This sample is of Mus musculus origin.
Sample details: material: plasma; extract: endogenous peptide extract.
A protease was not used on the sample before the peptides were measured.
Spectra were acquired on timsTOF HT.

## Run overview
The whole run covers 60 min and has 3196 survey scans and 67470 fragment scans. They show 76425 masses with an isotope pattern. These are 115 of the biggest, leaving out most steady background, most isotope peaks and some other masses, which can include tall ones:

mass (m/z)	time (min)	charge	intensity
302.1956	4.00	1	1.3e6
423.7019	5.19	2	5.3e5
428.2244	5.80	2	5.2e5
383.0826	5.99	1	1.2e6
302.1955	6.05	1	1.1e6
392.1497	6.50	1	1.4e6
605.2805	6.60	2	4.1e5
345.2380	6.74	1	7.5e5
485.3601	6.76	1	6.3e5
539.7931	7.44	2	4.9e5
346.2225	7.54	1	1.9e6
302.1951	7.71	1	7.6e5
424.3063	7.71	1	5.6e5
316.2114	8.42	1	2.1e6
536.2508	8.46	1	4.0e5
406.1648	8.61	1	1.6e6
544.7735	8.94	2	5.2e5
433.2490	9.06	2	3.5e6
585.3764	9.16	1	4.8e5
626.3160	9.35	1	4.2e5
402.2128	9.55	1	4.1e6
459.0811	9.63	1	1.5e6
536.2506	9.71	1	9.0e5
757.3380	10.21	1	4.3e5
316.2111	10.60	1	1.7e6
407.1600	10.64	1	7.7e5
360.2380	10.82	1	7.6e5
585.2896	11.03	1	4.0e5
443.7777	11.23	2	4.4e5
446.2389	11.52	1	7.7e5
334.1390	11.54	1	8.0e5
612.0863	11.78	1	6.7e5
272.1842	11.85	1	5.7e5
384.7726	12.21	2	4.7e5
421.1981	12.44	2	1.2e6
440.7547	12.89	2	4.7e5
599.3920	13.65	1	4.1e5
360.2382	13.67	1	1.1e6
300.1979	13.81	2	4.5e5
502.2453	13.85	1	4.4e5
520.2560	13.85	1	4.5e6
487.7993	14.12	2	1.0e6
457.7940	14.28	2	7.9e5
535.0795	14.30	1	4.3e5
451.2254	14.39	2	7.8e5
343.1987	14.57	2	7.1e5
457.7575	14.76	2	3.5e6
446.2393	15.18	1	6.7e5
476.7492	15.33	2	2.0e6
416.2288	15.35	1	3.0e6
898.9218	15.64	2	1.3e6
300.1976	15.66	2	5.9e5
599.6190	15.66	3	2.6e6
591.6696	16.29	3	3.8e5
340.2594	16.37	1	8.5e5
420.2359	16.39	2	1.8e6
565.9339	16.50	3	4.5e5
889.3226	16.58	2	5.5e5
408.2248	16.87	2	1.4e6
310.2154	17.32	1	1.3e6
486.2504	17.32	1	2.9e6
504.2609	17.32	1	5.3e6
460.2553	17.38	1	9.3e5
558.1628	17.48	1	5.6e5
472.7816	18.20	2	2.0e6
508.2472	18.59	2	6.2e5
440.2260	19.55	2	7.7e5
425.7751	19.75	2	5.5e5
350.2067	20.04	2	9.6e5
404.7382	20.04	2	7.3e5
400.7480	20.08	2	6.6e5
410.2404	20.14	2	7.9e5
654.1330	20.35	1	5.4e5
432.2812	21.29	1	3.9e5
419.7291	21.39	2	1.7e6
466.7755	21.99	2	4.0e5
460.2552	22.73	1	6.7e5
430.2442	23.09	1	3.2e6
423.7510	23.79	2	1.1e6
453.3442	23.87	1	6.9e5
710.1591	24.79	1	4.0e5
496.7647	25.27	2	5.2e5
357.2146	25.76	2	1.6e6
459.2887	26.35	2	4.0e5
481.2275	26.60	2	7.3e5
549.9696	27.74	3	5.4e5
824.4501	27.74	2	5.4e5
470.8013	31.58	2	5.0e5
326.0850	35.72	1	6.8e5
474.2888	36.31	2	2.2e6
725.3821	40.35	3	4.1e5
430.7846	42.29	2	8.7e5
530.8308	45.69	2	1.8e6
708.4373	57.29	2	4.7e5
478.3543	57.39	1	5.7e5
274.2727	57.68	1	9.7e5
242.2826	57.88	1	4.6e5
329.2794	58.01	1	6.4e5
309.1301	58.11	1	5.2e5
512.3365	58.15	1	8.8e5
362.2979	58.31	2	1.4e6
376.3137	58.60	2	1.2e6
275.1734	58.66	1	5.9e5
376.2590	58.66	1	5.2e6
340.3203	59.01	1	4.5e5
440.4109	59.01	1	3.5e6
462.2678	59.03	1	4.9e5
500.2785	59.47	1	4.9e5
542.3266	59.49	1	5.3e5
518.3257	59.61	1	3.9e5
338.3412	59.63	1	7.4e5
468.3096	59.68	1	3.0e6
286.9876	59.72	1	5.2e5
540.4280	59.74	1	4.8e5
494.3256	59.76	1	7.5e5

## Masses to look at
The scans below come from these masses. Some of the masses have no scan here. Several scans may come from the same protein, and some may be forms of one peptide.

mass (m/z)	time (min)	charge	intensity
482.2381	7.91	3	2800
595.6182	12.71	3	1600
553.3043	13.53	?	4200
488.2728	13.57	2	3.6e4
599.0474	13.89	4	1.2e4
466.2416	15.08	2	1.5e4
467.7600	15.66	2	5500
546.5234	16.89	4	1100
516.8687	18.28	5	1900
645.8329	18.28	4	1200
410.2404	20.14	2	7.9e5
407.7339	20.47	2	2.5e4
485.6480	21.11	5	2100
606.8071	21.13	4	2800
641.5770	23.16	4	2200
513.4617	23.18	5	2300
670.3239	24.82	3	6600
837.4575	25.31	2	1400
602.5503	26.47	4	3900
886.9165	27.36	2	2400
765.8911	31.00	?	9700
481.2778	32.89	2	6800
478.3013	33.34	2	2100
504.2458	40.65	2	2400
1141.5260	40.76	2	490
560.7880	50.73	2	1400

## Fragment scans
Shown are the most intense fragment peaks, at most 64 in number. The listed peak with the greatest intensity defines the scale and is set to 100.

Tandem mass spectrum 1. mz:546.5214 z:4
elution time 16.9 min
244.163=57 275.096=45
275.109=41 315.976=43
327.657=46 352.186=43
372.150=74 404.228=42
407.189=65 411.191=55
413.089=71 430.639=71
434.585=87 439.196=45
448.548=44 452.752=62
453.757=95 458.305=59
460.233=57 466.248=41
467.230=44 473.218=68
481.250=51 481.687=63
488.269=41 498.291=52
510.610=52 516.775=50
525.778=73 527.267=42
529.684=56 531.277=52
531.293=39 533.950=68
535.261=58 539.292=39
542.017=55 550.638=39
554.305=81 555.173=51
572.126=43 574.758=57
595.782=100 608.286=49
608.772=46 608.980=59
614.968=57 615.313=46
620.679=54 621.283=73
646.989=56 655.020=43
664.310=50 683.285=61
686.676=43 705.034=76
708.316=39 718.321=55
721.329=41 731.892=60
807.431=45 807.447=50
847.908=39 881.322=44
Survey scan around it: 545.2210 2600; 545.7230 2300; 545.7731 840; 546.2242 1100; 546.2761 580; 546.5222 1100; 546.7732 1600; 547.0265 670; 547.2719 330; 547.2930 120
Marked peaks: 554.305 [y4]; 807.447 [y7]; 404.228 [y7++]; 452.752 [y8++]; 488.269 [y9++]; 731.892 [y13++]; 533.950 [y14+++]; 614.968 [y16+++]; 708.316 [b13-H2O++]; 542.017 [precursor-H2O++++]
Best hit: QDPWGHETKEAPGPVHLRE (0.90)
Protein: P-selectin glycoprotein ligand 1 (Selplg, Q62170)

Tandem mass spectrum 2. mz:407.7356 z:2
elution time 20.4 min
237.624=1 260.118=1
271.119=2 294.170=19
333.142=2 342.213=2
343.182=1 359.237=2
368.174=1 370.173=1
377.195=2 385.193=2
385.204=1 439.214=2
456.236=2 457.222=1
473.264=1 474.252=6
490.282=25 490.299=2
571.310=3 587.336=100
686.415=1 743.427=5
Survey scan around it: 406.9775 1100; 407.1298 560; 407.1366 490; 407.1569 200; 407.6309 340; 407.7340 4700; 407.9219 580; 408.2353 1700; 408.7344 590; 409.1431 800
Marked peaks: 359.237 [y3]; 490.282 [y4]; 587.336 [y5]; 294.170 [y5++]; 686.415 [y6]; 743.427 [y7]; 456.236 [b5]; 342.213 [y3-NH3]; 385.193 [GVPM internal]; 385.204 [PMR internal]
Best hit: AGVPMRAL (0.98)
Protein: Exosome complex component RRP46 (Exosc5, Q9CRA8)

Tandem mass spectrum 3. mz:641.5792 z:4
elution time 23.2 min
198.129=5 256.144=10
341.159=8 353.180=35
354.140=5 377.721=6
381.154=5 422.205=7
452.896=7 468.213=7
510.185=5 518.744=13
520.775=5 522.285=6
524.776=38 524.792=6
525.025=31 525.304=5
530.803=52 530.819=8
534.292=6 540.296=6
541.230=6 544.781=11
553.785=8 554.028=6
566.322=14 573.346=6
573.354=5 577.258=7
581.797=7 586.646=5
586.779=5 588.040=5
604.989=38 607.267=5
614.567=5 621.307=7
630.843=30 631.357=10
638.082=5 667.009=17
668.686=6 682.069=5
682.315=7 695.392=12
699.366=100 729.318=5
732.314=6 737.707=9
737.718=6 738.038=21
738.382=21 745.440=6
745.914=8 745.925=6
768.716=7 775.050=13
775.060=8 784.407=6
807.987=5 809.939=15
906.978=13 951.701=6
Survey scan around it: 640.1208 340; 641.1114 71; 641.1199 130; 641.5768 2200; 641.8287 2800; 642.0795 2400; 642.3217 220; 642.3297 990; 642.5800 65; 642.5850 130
Marked peaks: 573.346 [y4]; 530.803 [y9++]; 566.322 [y10++]; 630.843 [y11++]; 809.939 [y14++]; 540.296 [y14+++]; 906.978 [y16++]; 604.989 [y16+++]; 667.009 [y17+++]; 699.366 [y18+++]; 737.707 [y19+++]; 353.180 [b3]; 468.213 [b4]; 522.285 [y9-NH3++]; 341.159 [PWG internal]; 738.038 [y19+++ iso1]
Best hit: (pyro)-QLQDPWGHETKEAPGPVHLRER (0.90)
Protein: P-selectin glycoprotein ligand 1 (Selplg, Q62170)

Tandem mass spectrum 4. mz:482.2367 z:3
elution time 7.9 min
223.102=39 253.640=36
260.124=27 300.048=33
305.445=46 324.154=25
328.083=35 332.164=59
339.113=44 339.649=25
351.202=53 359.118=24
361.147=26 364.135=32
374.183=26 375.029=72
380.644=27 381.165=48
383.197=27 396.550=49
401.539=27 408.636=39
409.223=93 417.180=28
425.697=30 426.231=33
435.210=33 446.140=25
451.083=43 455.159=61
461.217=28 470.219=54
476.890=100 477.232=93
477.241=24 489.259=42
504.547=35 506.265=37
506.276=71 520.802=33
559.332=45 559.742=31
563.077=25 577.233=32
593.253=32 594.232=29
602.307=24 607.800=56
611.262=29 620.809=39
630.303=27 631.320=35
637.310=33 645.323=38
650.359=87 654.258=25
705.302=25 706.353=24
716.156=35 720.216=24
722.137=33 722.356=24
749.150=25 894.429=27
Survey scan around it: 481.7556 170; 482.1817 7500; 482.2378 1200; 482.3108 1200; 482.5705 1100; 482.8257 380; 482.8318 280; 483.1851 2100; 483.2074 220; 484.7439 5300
Marked peaks: 409.223 [y4]; 506.276 [y5]; 253.640 [y5++]; 706.353 [y7]; 381.165 [b3]; 611.262 [b5]; 470.219 [b8++]; 645.323 [b12++]; 620.809 [y12-H2O++]; 593.253 [b5-H2O]; 425.697 [b7-H2O++]; 461.217 [b8-H2O++]; 351.202 [PGPV internal]
Best hit: WGHETKEAPGPVH (0.99)
Protein: P-selectin glycoprotein ligand 1 (Selplg, Q62170)

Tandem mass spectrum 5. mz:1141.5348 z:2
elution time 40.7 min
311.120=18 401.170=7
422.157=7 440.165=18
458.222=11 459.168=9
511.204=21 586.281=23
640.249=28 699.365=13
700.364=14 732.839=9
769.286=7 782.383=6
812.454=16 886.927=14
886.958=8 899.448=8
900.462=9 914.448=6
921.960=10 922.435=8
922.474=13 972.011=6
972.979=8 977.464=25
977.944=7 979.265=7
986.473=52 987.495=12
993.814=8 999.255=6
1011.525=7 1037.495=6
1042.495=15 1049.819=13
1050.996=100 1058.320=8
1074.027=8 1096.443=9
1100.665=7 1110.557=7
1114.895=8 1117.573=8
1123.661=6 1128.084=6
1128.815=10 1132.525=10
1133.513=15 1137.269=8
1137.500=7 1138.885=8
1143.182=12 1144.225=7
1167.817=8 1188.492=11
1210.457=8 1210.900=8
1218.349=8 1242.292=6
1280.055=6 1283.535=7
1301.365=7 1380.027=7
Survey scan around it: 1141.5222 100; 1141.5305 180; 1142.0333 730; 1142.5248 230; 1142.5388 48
Marked peaks: 311.120 [y2]; 440.165 [y3]; 511.204 [y4]; 640.249 [y5]; 769.286 [y6]; 458.222 [b4]; 586.281 [b5]; 699.365 [b6]; 812.454 [b7]; 921.960 [b16++]; 986.473 [b17++]; 1050.996 [b18++]; 422.157 [y3-H2O]; 977.464 [b17-H2O++]; 977.944 [b17-NH3++]; 1042.495 [b18-NH3++]; 1132.525 [precursor-H2O++]; 459.168 [EEAE internal]
Best hit: TDLQQILESEKDLEEAEEY (0.99)
Protein: Tubulin-specific chaperone A (Tbca, P48428)

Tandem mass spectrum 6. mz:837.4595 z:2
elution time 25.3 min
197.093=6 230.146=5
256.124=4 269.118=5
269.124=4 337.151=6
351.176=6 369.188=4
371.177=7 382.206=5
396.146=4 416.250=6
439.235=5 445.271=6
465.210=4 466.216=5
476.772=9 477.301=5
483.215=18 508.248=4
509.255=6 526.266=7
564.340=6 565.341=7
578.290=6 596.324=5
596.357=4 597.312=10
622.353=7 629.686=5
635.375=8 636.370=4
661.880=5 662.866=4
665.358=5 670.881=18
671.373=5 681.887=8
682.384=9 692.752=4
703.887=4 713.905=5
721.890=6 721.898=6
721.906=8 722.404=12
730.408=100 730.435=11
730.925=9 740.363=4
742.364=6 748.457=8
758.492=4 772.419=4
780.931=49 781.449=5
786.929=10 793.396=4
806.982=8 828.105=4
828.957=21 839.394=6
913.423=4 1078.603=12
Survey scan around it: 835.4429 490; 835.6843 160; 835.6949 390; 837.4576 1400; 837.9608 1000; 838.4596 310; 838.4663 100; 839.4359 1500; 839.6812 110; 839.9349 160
Marked peaks: 477.301 [y4]; 564.340 [y5]; 635.375 [y6]; 748.457 [y7]; 1078.603 [y11]; 596.357 [y12++]; 681.887 [y14++]; 730.408 [y15++]; 780.931 [y16++]; 483.215 [b5]; 740.363 [b8]; 230.146 [y2-H2O]; 730.435 [y7-H2O]; 721.898 [y15-NH3++]; 772.419 [y16-NH3++]; 197.093 [b2-H2O]; 465.210 [b5-H2O]; 578.290 [b6-H2O]; 828.957 [precursor-NH3++]; 269.124 [PGN internal]; 382.206 [PGNL internal]; 526.266 [PGNLGS internal]; 682.384 [y14++ iso1]
Best hit: (ac)-ATPGNLGSSVLASKTKT (0.99)
Protein: Phosphatidylinositol 5-phosphate 4-kinase type-2 alpha (Pip4k2a, O70172)

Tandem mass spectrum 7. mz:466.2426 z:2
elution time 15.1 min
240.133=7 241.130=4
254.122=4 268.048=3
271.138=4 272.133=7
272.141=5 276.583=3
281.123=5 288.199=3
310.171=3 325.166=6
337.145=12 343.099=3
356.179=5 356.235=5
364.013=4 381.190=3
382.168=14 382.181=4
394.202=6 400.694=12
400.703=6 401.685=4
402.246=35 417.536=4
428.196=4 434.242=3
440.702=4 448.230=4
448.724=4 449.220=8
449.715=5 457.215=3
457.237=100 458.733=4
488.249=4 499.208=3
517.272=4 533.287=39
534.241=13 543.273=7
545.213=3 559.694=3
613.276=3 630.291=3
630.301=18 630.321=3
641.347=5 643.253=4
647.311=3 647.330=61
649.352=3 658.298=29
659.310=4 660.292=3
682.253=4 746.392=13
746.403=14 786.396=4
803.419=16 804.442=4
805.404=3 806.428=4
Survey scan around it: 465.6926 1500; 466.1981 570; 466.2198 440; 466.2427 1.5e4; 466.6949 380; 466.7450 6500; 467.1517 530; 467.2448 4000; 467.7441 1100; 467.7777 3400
Marked peaks: 402.246 [y3]; 533.287 [y4]; 647.330 [y5]; 746.403 [y6]; 803.419 [y7]; 400.694 [b7++]; 630.301 [y5-NH3]; 786.396 [y7-NH3]; 381.190 [b4-H2O]; 382.168 [b4-NH3]; 457.237 [precursor-H2O++]; 271.138 [GVN internal]
Best hit: QGVNMNRL (0.99)
Protein: Ran-binding protein 10 (Ranbp10, Q6VN19) (or a close relative)

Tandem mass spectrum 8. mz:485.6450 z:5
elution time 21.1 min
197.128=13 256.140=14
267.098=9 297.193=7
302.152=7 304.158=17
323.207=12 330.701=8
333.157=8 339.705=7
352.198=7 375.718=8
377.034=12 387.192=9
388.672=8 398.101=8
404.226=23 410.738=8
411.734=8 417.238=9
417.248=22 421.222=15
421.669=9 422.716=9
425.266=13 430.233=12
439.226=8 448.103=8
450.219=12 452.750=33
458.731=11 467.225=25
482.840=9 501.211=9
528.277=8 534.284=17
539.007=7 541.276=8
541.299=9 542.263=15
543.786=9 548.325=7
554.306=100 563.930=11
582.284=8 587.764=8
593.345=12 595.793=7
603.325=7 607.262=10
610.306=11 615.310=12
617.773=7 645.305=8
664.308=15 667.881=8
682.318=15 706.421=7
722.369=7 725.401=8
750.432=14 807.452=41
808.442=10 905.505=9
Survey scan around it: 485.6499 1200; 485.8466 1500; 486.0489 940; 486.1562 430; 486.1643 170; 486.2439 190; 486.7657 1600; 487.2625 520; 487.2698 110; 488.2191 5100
Compared with scan 1, this peptide measures about 241.13 Da heavier. Shared peaks include that scan's y4, y7, y7++ and y8++.
Marked peaks: 304.158 [y2]; 417.248 [y3]; 554.306 [y4]; 750.432 [y6]; 375.718 [y6++]; 807.452 [y7]; 404.226 [y7++]; 452.750 [y8++]; 582.284 [b5]; 543.786 [y10-H2O++]; 352.198 [b3-H2O]; 467.225 [b4-H2O]; 587.764 [b10-H2O++]; 430.233 [TKEA internal]; 607.262 [PWGHE internal]
Best hit: QLQDPWGHETKEAPGPVHLRE (0.90)
Protein: P-selectin glycoprotein ligand 1 (Selplg, Q62170)

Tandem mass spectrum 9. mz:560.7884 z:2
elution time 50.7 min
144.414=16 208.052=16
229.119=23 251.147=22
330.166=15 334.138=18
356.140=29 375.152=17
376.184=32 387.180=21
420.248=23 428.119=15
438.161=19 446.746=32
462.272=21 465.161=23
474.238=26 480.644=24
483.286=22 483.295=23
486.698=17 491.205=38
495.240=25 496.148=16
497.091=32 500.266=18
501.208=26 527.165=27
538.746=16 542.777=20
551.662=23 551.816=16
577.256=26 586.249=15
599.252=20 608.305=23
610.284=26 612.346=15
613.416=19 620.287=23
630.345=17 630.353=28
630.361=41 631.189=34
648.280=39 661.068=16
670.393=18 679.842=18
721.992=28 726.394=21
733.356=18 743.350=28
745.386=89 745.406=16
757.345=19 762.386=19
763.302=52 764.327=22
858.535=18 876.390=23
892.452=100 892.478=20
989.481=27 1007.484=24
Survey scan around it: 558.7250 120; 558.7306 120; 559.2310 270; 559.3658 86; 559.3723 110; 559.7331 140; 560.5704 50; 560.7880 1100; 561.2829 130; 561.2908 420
Marked peaks: 483.295 [y4]; 630.361 [y5]; 745.386 [y6]; 892.452 [y7]; 1007.484 [y8]; 229.119 [b2]; 376.184 [b3]; 491.205 [b4]; 876.390 [b7]; 989.481 [b8]; 495.240 [b8++]; 612.346 [y5-H2O]; 501.208 [DFTH internal]
Best hit: IDFDFTHLL (0.99)
Protein: Protein diaphanous homolog 2 (Diaph2, O70566)

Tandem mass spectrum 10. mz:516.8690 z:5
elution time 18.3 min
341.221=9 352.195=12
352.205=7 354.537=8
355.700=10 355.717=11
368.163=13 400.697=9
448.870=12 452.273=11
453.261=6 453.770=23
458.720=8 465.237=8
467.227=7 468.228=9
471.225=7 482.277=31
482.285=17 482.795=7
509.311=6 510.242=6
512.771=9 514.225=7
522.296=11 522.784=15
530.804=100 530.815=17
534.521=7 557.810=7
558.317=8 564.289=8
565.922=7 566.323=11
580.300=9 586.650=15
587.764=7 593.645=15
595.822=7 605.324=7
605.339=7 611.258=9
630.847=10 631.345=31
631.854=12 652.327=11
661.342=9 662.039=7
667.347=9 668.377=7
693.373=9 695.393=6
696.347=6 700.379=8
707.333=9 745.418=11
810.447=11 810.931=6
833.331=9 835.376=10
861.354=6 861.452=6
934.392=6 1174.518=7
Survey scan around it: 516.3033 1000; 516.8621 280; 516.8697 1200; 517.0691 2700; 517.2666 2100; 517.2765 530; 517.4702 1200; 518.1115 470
Compared with scan 3, this peptide measures about 17.02 Da heavier. The peaks in common include scan 3's y9++, y10++ and y11++.
Marked peaks: 355.700 [y5++]; 453.770 [y7++]; 482.277 [y8++]; 530.804 [y9++]; 566.323 [y10++]; 630.847 [y11++]; 745.418 [y13++]; 693.373 [y5-NH3]; 522.296 [y9-NH3++]; 557.810 [y10-NH3++]; 352.195 [b3-H2O]; 467.227 [b4-H2O]; 564.289 [b5-H2O]; 1174.518 [b10-H2O]; 587.764 [b10-H2O++]
Best hit: QLQDPWGHETKEAPGPVHLRER (0.90)
Protein: P-selectin glycoprotein ligand 1 (Selplg, Q62170)

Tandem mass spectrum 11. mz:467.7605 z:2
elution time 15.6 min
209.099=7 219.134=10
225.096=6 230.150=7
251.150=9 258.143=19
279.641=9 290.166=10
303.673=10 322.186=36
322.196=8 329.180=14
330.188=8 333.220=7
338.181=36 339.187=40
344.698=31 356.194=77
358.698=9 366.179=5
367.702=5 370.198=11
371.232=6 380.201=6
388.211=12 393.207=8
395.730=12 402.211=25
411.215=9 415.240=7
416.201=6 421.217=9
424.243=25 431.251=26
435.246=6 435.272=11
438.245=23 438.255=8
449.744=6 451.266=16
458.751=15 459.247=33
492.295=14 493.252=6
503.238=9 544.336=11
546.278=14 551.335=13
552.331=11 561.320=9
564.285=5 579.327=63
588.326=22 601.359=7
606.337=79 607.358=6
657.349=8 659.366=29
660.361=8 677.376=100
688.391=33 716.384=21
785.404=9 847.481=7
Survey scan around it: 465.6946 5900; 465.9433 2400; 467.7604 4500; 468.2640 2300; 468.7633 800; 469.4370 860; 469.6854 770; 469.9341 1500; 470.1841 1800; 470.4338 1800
Marked peaks: 219.134 [y2]; 356.194 [y3]; 606.337 [y5]; 303.673 [y5++]; 677.376 [y6]; 339.187 [y6++]; 395.730 [y7++]; 847.481 [y8]; 424.243 [y8++]; 258.143 [b3]; 329.180 [b4]; 579.327 [b6]; 290.166 [b6++]; 716.384 [b7]; 358.698 [b7++]; 402.211 [b8++]; 338.181 [y3-H2O]; 451.266 [y4-H2O]; 588.326 [y5-H2O]; 659.366 [y6-H2O]; 330.188 [y6-H2O++]; 415.240 [y8-H2O++]; 561.320 [b6-H2O]; 785.404 [b8-H2O]; 393.207 [b8-H2O++]; 230.150 [a3]; 688.391 [a7]; 458.751 [precursor-H2O++]; 459.247 [precursor-NH3++]; 251.150 [HL internal]; 322.186 [LAH internal]; 388.211 [HLH internal]; 435.272 [LAHL internal]
Best hit: SGLAHLHSL (0.99)
Protein: Serine/threonine-protein kinase/endoribonuclease IRE1 (Ern1, Q9EQY0) (or a close relative)

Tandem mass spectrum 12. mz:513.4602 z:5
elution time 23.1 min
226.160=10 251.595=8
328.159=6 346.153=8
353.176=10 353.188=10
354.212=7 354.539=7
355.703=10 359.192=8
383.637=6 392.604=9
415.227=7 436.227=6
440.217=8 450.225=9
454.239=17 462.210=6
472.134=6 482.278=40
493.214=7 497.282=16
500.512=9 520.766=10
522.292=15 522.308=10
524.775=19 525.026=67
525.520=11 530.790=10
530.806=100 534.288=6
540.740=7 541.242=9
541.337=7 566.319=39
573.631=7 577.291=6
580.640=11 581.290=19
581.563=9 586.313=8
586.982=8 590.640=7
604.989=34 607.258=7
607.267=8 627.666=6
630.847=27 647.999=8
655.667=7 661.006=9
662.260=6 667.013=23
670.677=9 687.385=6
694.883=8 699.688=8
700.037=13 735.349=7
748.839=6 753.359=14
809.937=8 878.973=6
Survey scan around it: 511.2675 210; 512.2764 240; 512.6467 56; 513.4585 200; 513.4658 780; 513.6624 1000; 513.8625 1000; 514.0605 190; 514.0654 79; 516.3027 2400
The same neutral mass as scan 3, at another charge and at about the same time. Shared peaks include scan 3's b3, y9++, y10++, y11++, y14++, y16+++ and y17+++.
Marked peaks: 355.703 [y5++]; 482.278 [y8++]; 530.806 [y9++]; 354.212 [y9+++]; 566.319 [y10++]; 630.847 [y11++]; 694.883 [y12++]; 497.282 [y13+++]; 809.937 [y14++]; 604.989 [y16+++]; 667.013 [y17+++]; 353.188 [b3]; 522.292 [y9-NH3++]; 359.192 [ETK internal]; 607.267 [PWGHE internal]
Best hit: (pyro)-QLQDPWGHETKEAPGPVHLRER (0.99)
Protein: P-selectin glycoprotein ligand 1 (Selplg, Q62170)

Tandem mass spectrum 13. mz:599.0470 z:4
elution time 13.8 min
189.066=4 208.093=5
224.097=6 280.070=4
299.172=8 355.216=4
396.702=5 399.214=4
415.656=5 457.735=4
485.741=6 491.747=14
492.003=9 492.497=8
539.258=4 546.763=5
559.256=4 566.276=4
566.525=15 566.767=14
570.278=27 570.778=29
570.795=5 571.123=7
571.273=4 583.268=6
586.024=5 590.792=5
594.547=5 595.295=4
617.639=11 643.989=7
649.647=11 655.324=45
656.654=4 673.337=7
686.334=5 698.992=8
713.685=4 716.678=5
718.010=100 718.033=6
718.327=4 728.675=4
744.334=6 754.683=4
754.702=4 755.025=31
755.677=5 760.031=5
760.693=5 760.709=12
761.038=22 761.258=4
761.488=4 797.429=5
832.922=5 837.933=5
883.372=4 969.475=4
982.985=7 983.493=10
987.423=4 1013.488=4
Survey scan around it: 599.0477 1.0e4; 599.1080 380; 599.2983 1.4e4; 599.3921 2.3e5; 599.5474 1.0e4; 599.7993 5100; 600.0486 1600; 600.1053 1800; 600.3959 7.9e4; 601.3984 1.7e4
Marked peaks: none
Best hit: unidentified

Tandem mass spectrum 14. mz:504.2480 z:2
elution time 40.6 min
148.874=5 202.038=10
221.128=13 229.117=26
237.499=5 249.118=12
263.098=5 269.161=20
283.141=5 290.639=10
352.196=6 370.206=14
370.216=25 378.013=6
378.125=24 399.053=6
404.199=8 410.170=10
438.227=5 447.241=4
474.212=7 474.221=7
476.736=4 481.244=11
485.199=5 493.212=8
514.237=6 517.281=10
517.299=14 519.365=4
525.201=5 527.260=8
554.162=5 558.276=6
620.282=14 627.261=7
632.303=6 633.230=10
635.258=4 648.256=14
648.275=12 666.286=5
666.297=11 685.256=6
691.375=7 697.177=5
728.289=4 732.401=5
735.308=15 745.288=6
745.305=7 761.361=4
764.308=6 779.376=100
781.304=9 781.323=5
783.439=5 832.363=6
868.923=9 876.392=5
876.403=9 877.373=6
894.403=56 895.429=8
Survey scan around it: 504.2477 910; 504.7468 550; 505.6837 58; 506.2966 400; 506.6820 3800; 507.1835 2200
Compared with scan 9, the neutral mass is about 113.08 Da lighter. The peaks in common include scan 9's b2 and b7. Shifted by that mass: scan 9's y4 to 370.206 (y3 here), y5 to 517.281 (y4 here), y6 to 632.303 (y5 here), y7 to 779.376 (y6 here), y8 to 894.403 (y7 here).
Marked peaks: 269.161 [y2]; 370.206 [y3]; 517.281 [y4]; 632.303 [y5]; 779.376 [y6]; 894.403 [y7]; 229.117 [b2]; 876.392 [b7]; 352.196 [y3-H2O]; 761.361 [y6-H2O]; 620.282 [b5-H2O]; 410.170 [FDF internal]; 525.201 [DFDF internal]
Best hit: IDFDFTHL (0.99)
Protein: Protein diaphanous homolog 2 (Diaph2, O70566)

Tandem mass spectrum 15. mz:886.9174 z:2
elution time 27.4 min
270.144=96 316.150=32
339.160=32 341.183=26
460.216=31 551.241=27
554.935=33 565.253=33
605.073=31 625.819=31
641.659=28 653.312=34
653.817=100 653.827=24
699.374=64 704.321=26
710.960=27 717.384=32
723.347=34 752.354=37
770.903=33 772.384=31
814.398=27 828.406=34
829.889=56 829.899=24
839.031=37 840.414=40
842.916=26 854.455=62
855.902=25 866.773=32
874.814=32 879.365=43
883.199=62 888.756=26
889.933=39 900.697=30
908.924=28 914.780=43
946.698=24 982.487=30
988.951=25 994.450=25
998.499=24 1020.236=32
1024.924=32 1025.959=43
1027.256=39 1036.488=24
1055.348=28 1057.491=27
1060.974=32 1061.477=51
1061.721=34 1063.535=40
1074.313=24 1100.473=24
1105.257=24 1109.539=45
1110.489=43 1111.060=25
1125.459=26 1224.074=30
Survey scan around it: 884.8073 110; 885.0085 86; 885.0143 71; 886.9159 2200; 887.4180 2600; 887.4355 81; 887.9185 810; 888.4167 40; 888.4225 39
Marked peaks: 270.144 [y3]; 341.183 [y4]; 699.374 [y7]; 828.406 [y8]; 653.312 [y12++]; 565.253 [b5]; 752.354 [b13++]
Best hit: (pyro)-QLQDPWGHETKEAPGP (0.90)
Protein: P-selectin glycoprotein ligand 1 (Selplg, Q62170)

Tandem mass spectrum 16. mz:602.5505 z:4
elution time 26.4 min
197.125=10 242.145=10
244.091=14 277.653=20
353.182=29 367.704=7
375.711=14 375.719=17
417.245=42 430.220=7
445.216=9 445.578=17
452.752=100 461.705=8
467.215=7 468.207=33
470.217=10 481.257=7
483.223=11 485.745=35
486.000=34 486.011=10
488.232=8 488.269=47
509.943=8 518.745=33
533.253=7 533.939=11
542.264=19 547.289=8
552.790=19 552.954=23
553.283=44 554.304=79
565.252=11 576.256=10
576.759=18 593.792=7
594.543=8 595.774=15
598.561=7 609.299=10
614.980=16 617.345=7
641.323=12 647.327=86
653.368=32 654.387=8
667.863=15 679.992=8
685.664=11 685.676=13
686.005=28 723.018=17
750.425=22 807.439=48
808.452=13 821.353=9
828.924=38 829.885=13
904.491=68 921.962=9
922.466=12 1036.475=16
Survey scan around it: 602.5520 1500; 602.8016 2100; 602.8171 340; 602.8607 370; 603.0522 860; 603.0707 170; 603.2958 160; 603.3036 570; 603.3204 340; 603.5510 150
Against scan 8, this peptide measures about 17.02 Da lighter. The peaks in common include scan 8's y3, y4, y6, y6++, y7 and y8++.
Marked peaks: 417.245 [y3]; 554.304 [y4]; 277.653 [y4++]; 653.368 [y5]; 750.425 [y6]; 375.719 [y6++]; 807.439 [y7]; 904.491 [y8]; 452.752 [y8++]; 488.269 [y9++]; 552.790 [y10++]; 533.939 [y14+++]; 828.924 [y15++]; 552.954 [y15+++]; 921.962 [y16++]; 614.980 [y16+++]; 647.327 [y17+++]; 685.676 [y18+++]; 353.182 [b3]; 468.207 [b4]; 565.252 [b5]; 197.125 [a2]; 244.091 [QD internal]; 488.232 [ETKE internal]; 553.283 [y15+++ iso1]; 686.005 [y18+++ iso1]; 922.466 [y16++ iso1]
Best hit: (pyro)-QLQDPWGHETKEAPGPVHLRE (0.99)
Protein: P-selectin glycoprotein ligand 1 (Selplg, Q62170)

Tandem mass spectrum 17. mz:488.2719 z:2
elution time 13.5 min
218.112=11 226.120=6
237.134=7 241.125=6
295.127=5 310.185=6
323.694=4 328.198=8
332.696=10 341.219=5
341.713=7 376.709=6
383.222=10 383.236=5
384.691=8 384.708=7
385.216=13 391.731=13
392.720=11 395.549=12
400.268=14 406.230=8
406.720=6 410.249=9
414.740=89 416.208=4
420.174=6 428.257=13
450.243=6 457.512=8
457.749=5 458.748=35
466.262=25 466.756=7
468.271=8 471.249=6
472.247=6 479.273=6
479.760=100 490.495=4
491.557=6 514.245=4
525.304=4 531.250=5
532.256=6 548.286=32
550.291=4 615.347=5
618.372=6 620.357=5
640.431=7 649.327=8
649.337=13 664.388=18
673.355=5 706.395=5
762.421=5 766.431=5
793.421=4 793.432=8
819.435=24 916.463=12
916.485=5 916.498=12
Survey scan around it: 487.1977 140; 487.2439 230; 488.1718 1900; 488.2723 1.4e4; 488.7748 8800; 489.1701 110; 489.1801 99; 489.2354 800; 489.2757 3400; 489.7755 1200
Marked peaks: 295.127 [y2]; 548.286 [y4]; 649.327 [y5]; 762.421 [y6]; 819.435 [y7]; 428.257 [b4]; 525.304 [b5]; 531.250 [y4-NH3]; 310.185 [b3-NH3]; 410.249 [b4-H2O]; 664.388 [b6-NH3]; 332.696 [b6-NH3++]; 793.432 [b7-NH3]; 400.268 [a4]; 479.273 [precursor-H2O++]; 479.760 [precursor-NH3++]
Best hit: RGLTPREF (0.99)
Protein: Cytoplasmic aconitate hydratase (Aco1, P28271) (or a close relative)

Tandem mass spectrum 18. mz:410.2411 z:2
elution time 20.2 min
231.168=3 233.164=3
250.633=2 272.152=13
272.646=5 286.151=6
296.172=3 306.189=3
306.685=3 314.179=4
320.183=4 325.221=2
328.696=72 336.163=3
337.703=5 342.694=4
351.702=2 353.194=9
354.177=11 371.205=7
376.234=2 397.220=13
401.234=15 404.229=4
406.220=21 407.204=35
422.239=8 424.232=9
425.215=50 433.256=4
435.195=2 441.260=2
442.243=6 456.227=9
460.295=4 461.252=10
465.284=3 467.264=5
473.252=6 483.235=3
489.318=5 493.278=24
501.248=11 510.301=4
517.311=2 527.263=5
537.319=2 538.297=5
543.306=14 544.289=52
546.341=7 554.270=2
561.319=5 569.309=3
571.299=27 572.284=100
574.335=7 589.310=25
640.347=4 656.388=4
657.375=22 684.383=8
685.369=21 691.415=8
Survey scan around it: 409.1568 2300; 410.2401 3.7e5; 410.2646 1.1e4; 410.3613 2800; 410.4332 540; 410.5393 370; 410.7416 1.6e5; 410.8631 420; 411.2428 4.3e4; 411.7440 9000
Marked peaks: 231.168 [y2]; 691.415 [y7]; 371.205 [b4]; 442.243 [b5]; 589.310 [b6]; 351.702 [b7++]; 353.194 [b4-H2O]; 354.177 [b4-NH3]; 424.232 [b5-H2O]; 425.215 [b5-NH3]; 571.299 [b6-H2O]; 572.284 [b6-NH3]; 286.151 [b6-H2O++]; 684.383 [b7-H2O]; 685.369 [b7-NH3]; 342.694 [b7-H2O++]; 561.319 [a6]; 401.234 [precursor-H2O++]; 404.229 [GKAF internal]; 460.295 [KAFI internal]
Best hit: QGGKAFIV (0.95)
Protein: Glutathione S-transferase P 2 (Gstp2, P46425) (or a close relative)

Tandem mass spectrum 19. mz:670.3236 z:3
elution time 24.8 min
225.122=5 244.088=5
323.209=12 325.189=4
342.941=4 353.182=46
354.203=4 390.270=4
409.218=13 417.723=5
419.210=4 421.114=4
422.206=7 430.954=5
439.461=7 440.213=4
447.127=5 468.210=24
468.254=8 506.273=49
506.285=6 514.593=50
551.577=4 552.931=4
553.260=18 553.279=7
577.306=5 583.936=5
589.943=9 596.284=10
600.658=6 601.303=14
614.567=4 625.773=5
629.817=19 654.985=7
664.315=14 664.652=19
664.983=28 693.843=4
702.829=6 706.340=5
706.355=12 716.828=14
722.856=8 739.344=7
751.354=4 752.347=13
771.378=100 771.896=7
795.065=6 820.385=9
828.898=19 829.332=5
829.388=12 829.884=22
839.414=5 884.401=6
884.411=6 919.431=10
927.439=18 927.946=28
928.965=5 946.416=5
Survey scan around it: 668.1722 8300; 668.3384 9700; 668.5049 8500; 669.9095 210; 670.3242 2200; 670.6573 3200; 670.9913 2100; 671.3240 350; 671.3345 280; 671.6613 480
Compared with scan 15, this peptide measures about 236.13 Da heavier. The peaks in common include that scan's b13++. Shifted by that mass, divided by the ion's charge: scan 15's y3 to 506.273 (y5 here), y4 to 577.306 (y6 here), y12++ to 771.378 (y14++ here).
Marked peaks: 409.218 [y4]; 506.273 [y5]; 577.306 [y6]; 706.355 [y7]; 417.723 [y8++]; 468.254 [y9++]; 601.303 [y11++]; 629.817 [y12++]; 722.856 [y13++]; 771.378 [y14++]; 828.898 [y15++]; 552.931 [y15+++]; 225.122 [b2]; 353.182 [b3]; 468.210 [b4]; 751.354 [b6]; 716.828 [b12++]; 752.347 [b13++]; 829.388 [b15++]; 927.439 [b17++]; 884.411 [y16-NH3++]; 820.385 [b15-H2O++]; 325.189 [a3]; 440.213 [a4]; 664.315 [precursor-H2O+++]; 664.652 [precursor-NH3+++]; 664.983 [precursor-NH3+++ iso1]; 829.884 [b15++ iso1]; 927.946 [b17++ iso1]
Best hit: (pyro)-QLQDPWGHETKEAPGPVH (0.99)
Protein: P-selectin glycoprotein ligand 1 (Selplg, Q62170)

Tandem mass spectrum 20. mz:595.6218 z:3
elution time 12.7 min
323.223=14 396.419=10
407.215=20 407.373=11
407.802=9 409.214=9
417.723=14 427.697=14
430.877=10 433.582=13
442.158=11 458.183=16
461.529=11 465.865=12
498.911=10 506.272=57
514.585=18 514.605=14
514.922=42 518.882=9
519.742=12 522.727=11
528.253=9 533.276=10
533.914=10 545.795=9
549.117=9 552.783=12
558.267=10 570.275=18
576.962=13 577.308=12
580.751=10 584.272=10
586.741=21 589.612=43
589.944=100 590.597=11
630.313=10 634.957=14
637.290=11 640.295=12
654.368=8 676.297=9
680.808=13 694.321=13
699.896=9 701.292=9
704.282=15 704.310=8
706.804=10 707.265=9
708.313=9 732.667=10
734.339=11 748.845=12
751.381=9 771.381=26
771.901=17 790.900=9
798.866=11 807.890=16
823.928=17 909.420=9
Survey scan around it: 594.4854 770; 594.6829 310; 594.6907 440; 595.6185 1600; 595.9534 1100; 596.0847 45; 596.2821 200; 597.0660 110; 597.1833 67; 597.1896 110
Against scan 4, this peptide measures about 340.16 Da heavier. The peaks in common include scan 4's y4 and y5. Shifted by that mass, divided by the ion's charge: that scan's b8++ to 640.295 (b11++ here).
Marked peaks: 409.214 [y4]; 506.272 [y5]; 577.308 [y6]; 417.723 [y8++]; 771.381 [y14++]; 514.585 [y14+++]; 640.295 [b11++]; 704.282 [b6-NH3]; 708.313 [b13-H2O++]; 589.612 [precursor-H2O+++]; 589.944 [precursor-NH3+++]
Best hit: QDPWGHETKEAPGPVH (0.90)
Protein: P-selectin glycoprotein ligand 1 (Selplg, Q62170)

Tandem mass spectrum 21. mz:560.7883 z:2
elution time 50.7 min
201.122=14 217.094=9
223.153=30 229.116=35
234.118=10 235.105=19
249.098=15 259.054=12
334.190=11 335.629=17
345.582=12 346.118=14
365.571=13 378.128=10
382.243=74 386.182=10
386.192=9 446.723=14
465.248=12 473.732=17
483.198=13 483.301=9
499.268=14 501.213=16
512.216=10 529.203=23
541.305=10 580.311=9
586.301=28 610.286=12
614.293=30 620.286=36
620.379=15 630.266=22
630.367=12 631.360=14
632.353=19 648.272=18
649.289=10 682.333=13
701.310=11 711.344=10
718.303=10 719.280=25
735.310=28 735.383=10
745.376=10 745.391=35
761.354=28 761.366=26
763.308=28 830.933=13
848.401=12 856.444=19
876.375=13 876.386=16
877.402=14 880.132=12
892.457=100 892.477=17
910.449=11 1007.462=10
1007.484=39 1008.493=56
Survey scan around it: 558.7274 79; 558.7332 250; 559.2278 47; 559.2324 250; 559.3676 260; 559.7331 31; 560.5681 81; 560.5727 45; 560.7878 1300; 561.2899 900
The same precursor as scan 9 and at about the same time. The peaks in common include that scan's b2, b7, y4, y5, y6, y7 and y8.
Marked peaks: 382.243 [y3]; 483.301 [y4]; 630.367 [y5]; 745.391 [y6]; 892.457 [y7]; 446.723 [y7++]; 1007.484 [y8]; 229.116 [b2]; 876.386 [b7]; 201.122 [a2]; 378.128 [DFD internal]; 386.182 [FTH internal]; 499.268 [FTHL internal]
Best hit: IDFDFTHLL (0.99)
Protein: Protein diaphanous homolog 2 (Diaph2, O70566)

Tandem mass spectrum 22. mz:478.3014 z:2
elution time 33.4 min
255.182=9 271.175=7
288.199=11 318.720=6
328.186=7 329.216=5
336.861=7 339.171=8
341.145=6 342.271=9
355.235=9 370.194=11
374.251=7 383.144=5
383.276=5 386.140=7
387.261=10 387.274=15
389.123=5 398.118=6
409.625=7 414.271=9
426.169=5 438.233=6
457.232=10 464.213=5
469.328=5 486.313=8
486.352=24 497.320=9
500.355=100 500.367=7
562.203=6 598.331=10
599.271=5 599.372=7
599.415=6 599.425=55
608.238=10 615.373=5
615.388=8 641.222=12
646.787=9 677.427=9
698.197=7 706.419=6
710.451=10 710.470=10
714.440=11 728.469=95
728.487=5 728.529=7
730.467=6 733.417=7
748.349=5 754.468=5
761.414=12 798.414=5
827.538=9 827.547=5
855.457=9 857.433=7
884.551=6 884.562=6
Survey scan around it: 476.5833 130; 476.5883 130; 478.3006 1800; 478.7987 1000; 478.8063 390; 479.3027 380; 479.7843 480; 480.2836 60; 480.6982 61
Marked peaks: 288.199 [y2]; 387.274 [y3]; 500.355 [y4]; 599.425 [y5]; 728.469 [y6]; 827.538 [y7]; 414.271 [y7++]; 884.551 [y8]; 271.175 [y2-NH3]; 710.451 [y6-H2O]; 339.171 [b4-H2O]; 438.233 [b5-H2O]; 328.186 [VEV internal]
Best hit: AGVEVIVRI (0.90) or QVEVIVRL (0.10)
The fragments do not clearly separate these candidates.
Protein: Cryptochrome-1 (Cry1, P97784)

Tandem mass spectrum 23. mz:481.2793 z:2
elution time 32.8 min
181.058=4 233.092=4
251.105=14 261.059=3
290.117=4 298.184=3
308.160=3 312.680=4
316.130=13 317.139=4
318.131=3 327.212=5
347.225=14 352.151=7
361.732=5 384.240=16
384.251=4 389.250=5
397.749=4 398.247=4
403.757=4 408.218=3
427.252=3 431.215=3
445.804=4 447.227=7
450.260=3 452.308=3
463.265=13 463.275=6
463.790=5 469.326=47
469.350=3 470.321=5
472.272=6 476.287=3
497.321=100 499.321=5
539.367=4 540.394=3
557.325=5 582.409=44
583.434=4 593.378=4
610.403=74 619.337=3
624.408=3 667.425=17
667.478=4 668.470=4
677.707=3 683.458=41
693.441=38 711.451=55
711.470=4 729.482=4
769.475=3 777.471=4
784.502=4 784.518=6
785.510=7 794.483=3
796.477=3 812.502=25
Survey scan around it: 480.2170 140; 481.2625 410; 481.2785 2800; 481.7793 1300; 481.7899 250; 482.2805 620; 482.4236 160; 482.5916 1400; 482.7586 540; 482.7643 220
Marked peaks: 251.105 [y2]; 352.151 [y3]; 327.212 [b3]; 384.240 [b4]; 497.321 [b5]; 610.403 [b6]; 711.451 [b7]; 812.502 [b8]; 233.092 [y2-H2O]; 447.227 [y4-H2O]; 593.378 [b6-NH3]; 693.441 [b7-H2O]; 347.225 [b7-H2O++]; 794.483 [b8-H2O]; 397.749 [b8-H2O++]; 398.247 [b8-NH3++]; 469.326 [a5]; 582.409 [a6]; 683.458 [a7]; 784.502 [a8]; 472.272 [precursor-H2O++]
Best hit: RGLGILTTM (0.85) or RNIILTTM (0.10)
The fragments do not clearly separate these candidates.
Protein: Zinc transporter SLC39A7 (Slc39a7, Q31125)

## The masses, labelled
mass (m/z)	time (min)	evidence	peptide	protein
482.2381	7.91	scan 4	WGHETKEAPGPVH	Selplg
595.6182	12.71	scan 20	QDPWGHETKEAPGPVH	Selplg
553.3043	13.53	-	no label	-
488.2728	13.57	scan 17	RGLTPREF	Aco1 (or a close relative)
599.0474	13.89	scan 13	no label	-
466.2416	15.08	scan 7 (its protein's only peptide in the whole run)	QGVNMNRL	Ranbp10 (or a close relative) (rests on one peptide)
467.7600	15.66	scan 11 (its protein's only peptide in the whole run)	SGLAHLHSL	Ern1 (or a close relative) (rests on one peptide)
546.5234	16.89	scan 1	QDPWGHETKEAPGPVHLRE	Selplg
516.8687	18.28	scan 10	QLQDPWGHETKEAPGPVHLRER	Selplg
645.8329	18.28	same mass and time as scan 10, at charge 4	QLQDPWGHETKEAPGPVHLRER	Selplg
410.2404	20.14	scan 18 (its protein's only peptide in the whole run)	QGGKAFIV	Gstp2 (or a close relative) (rests on one peptide)
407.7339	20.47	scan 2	AGVPMRAL	Exosc5
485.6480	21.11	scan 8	QLQDPWGHETKEAPGPVHLRE	Selplg
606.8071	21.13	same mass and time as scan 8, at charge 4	QLQDPWGHETKEAPGPVHLRE	Selplg
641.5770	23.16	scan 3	(pyro)-QLQDPWGHETKEAPGPVHLRER	Selplg
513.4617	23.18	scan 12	(pyro)-QLQDPWGHETKEAPGPVHLRER	Selplg
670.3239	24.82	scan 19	(pyro)-QLQDPWGHETKEAPGPVH	Selplg
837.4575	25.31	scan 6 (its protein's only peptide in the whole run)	(ac)-ATPGNLGSSVLASKTKT	Pip4k2a (rests on one peptide)
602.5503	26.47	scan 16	(pyro)-QLQDPWGHETKEAPGPVHLRE	Selplg
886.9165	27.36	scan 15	(pyro)-QLQDPWGHETKEAPGP	Selplg
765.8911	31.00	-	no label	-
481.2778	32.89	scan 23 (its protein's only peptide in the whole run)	RGLGILTTM	Slc39a7 (rests on one peptide)
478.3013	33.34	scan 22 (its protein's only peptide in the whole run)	AGVEVIVRI	Cry1 (rests on one peptide)
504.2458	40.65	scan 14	IDFDFTHL	Diaph2
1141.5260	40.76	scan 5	TDLQQILESEKDLEEAEEY	Tbca
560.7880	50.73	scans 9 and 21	IDFDFTHLL	Diaph2

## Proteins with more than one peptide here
- Scans 1, 3, 4, 8, 10, 12, 15, 16, 19 and 20: 7 peptides of P-selectin glycoprotein ligand 1 (Selplg, Q62170). These scans cover residues 19-40 of its 397 residues.
- Scans 9, 14 and 21: 2 peptides of Protein diaphanous homolog 2 (Diaph2, O70566). These scans cover residues 472-480 of its 1098 residues.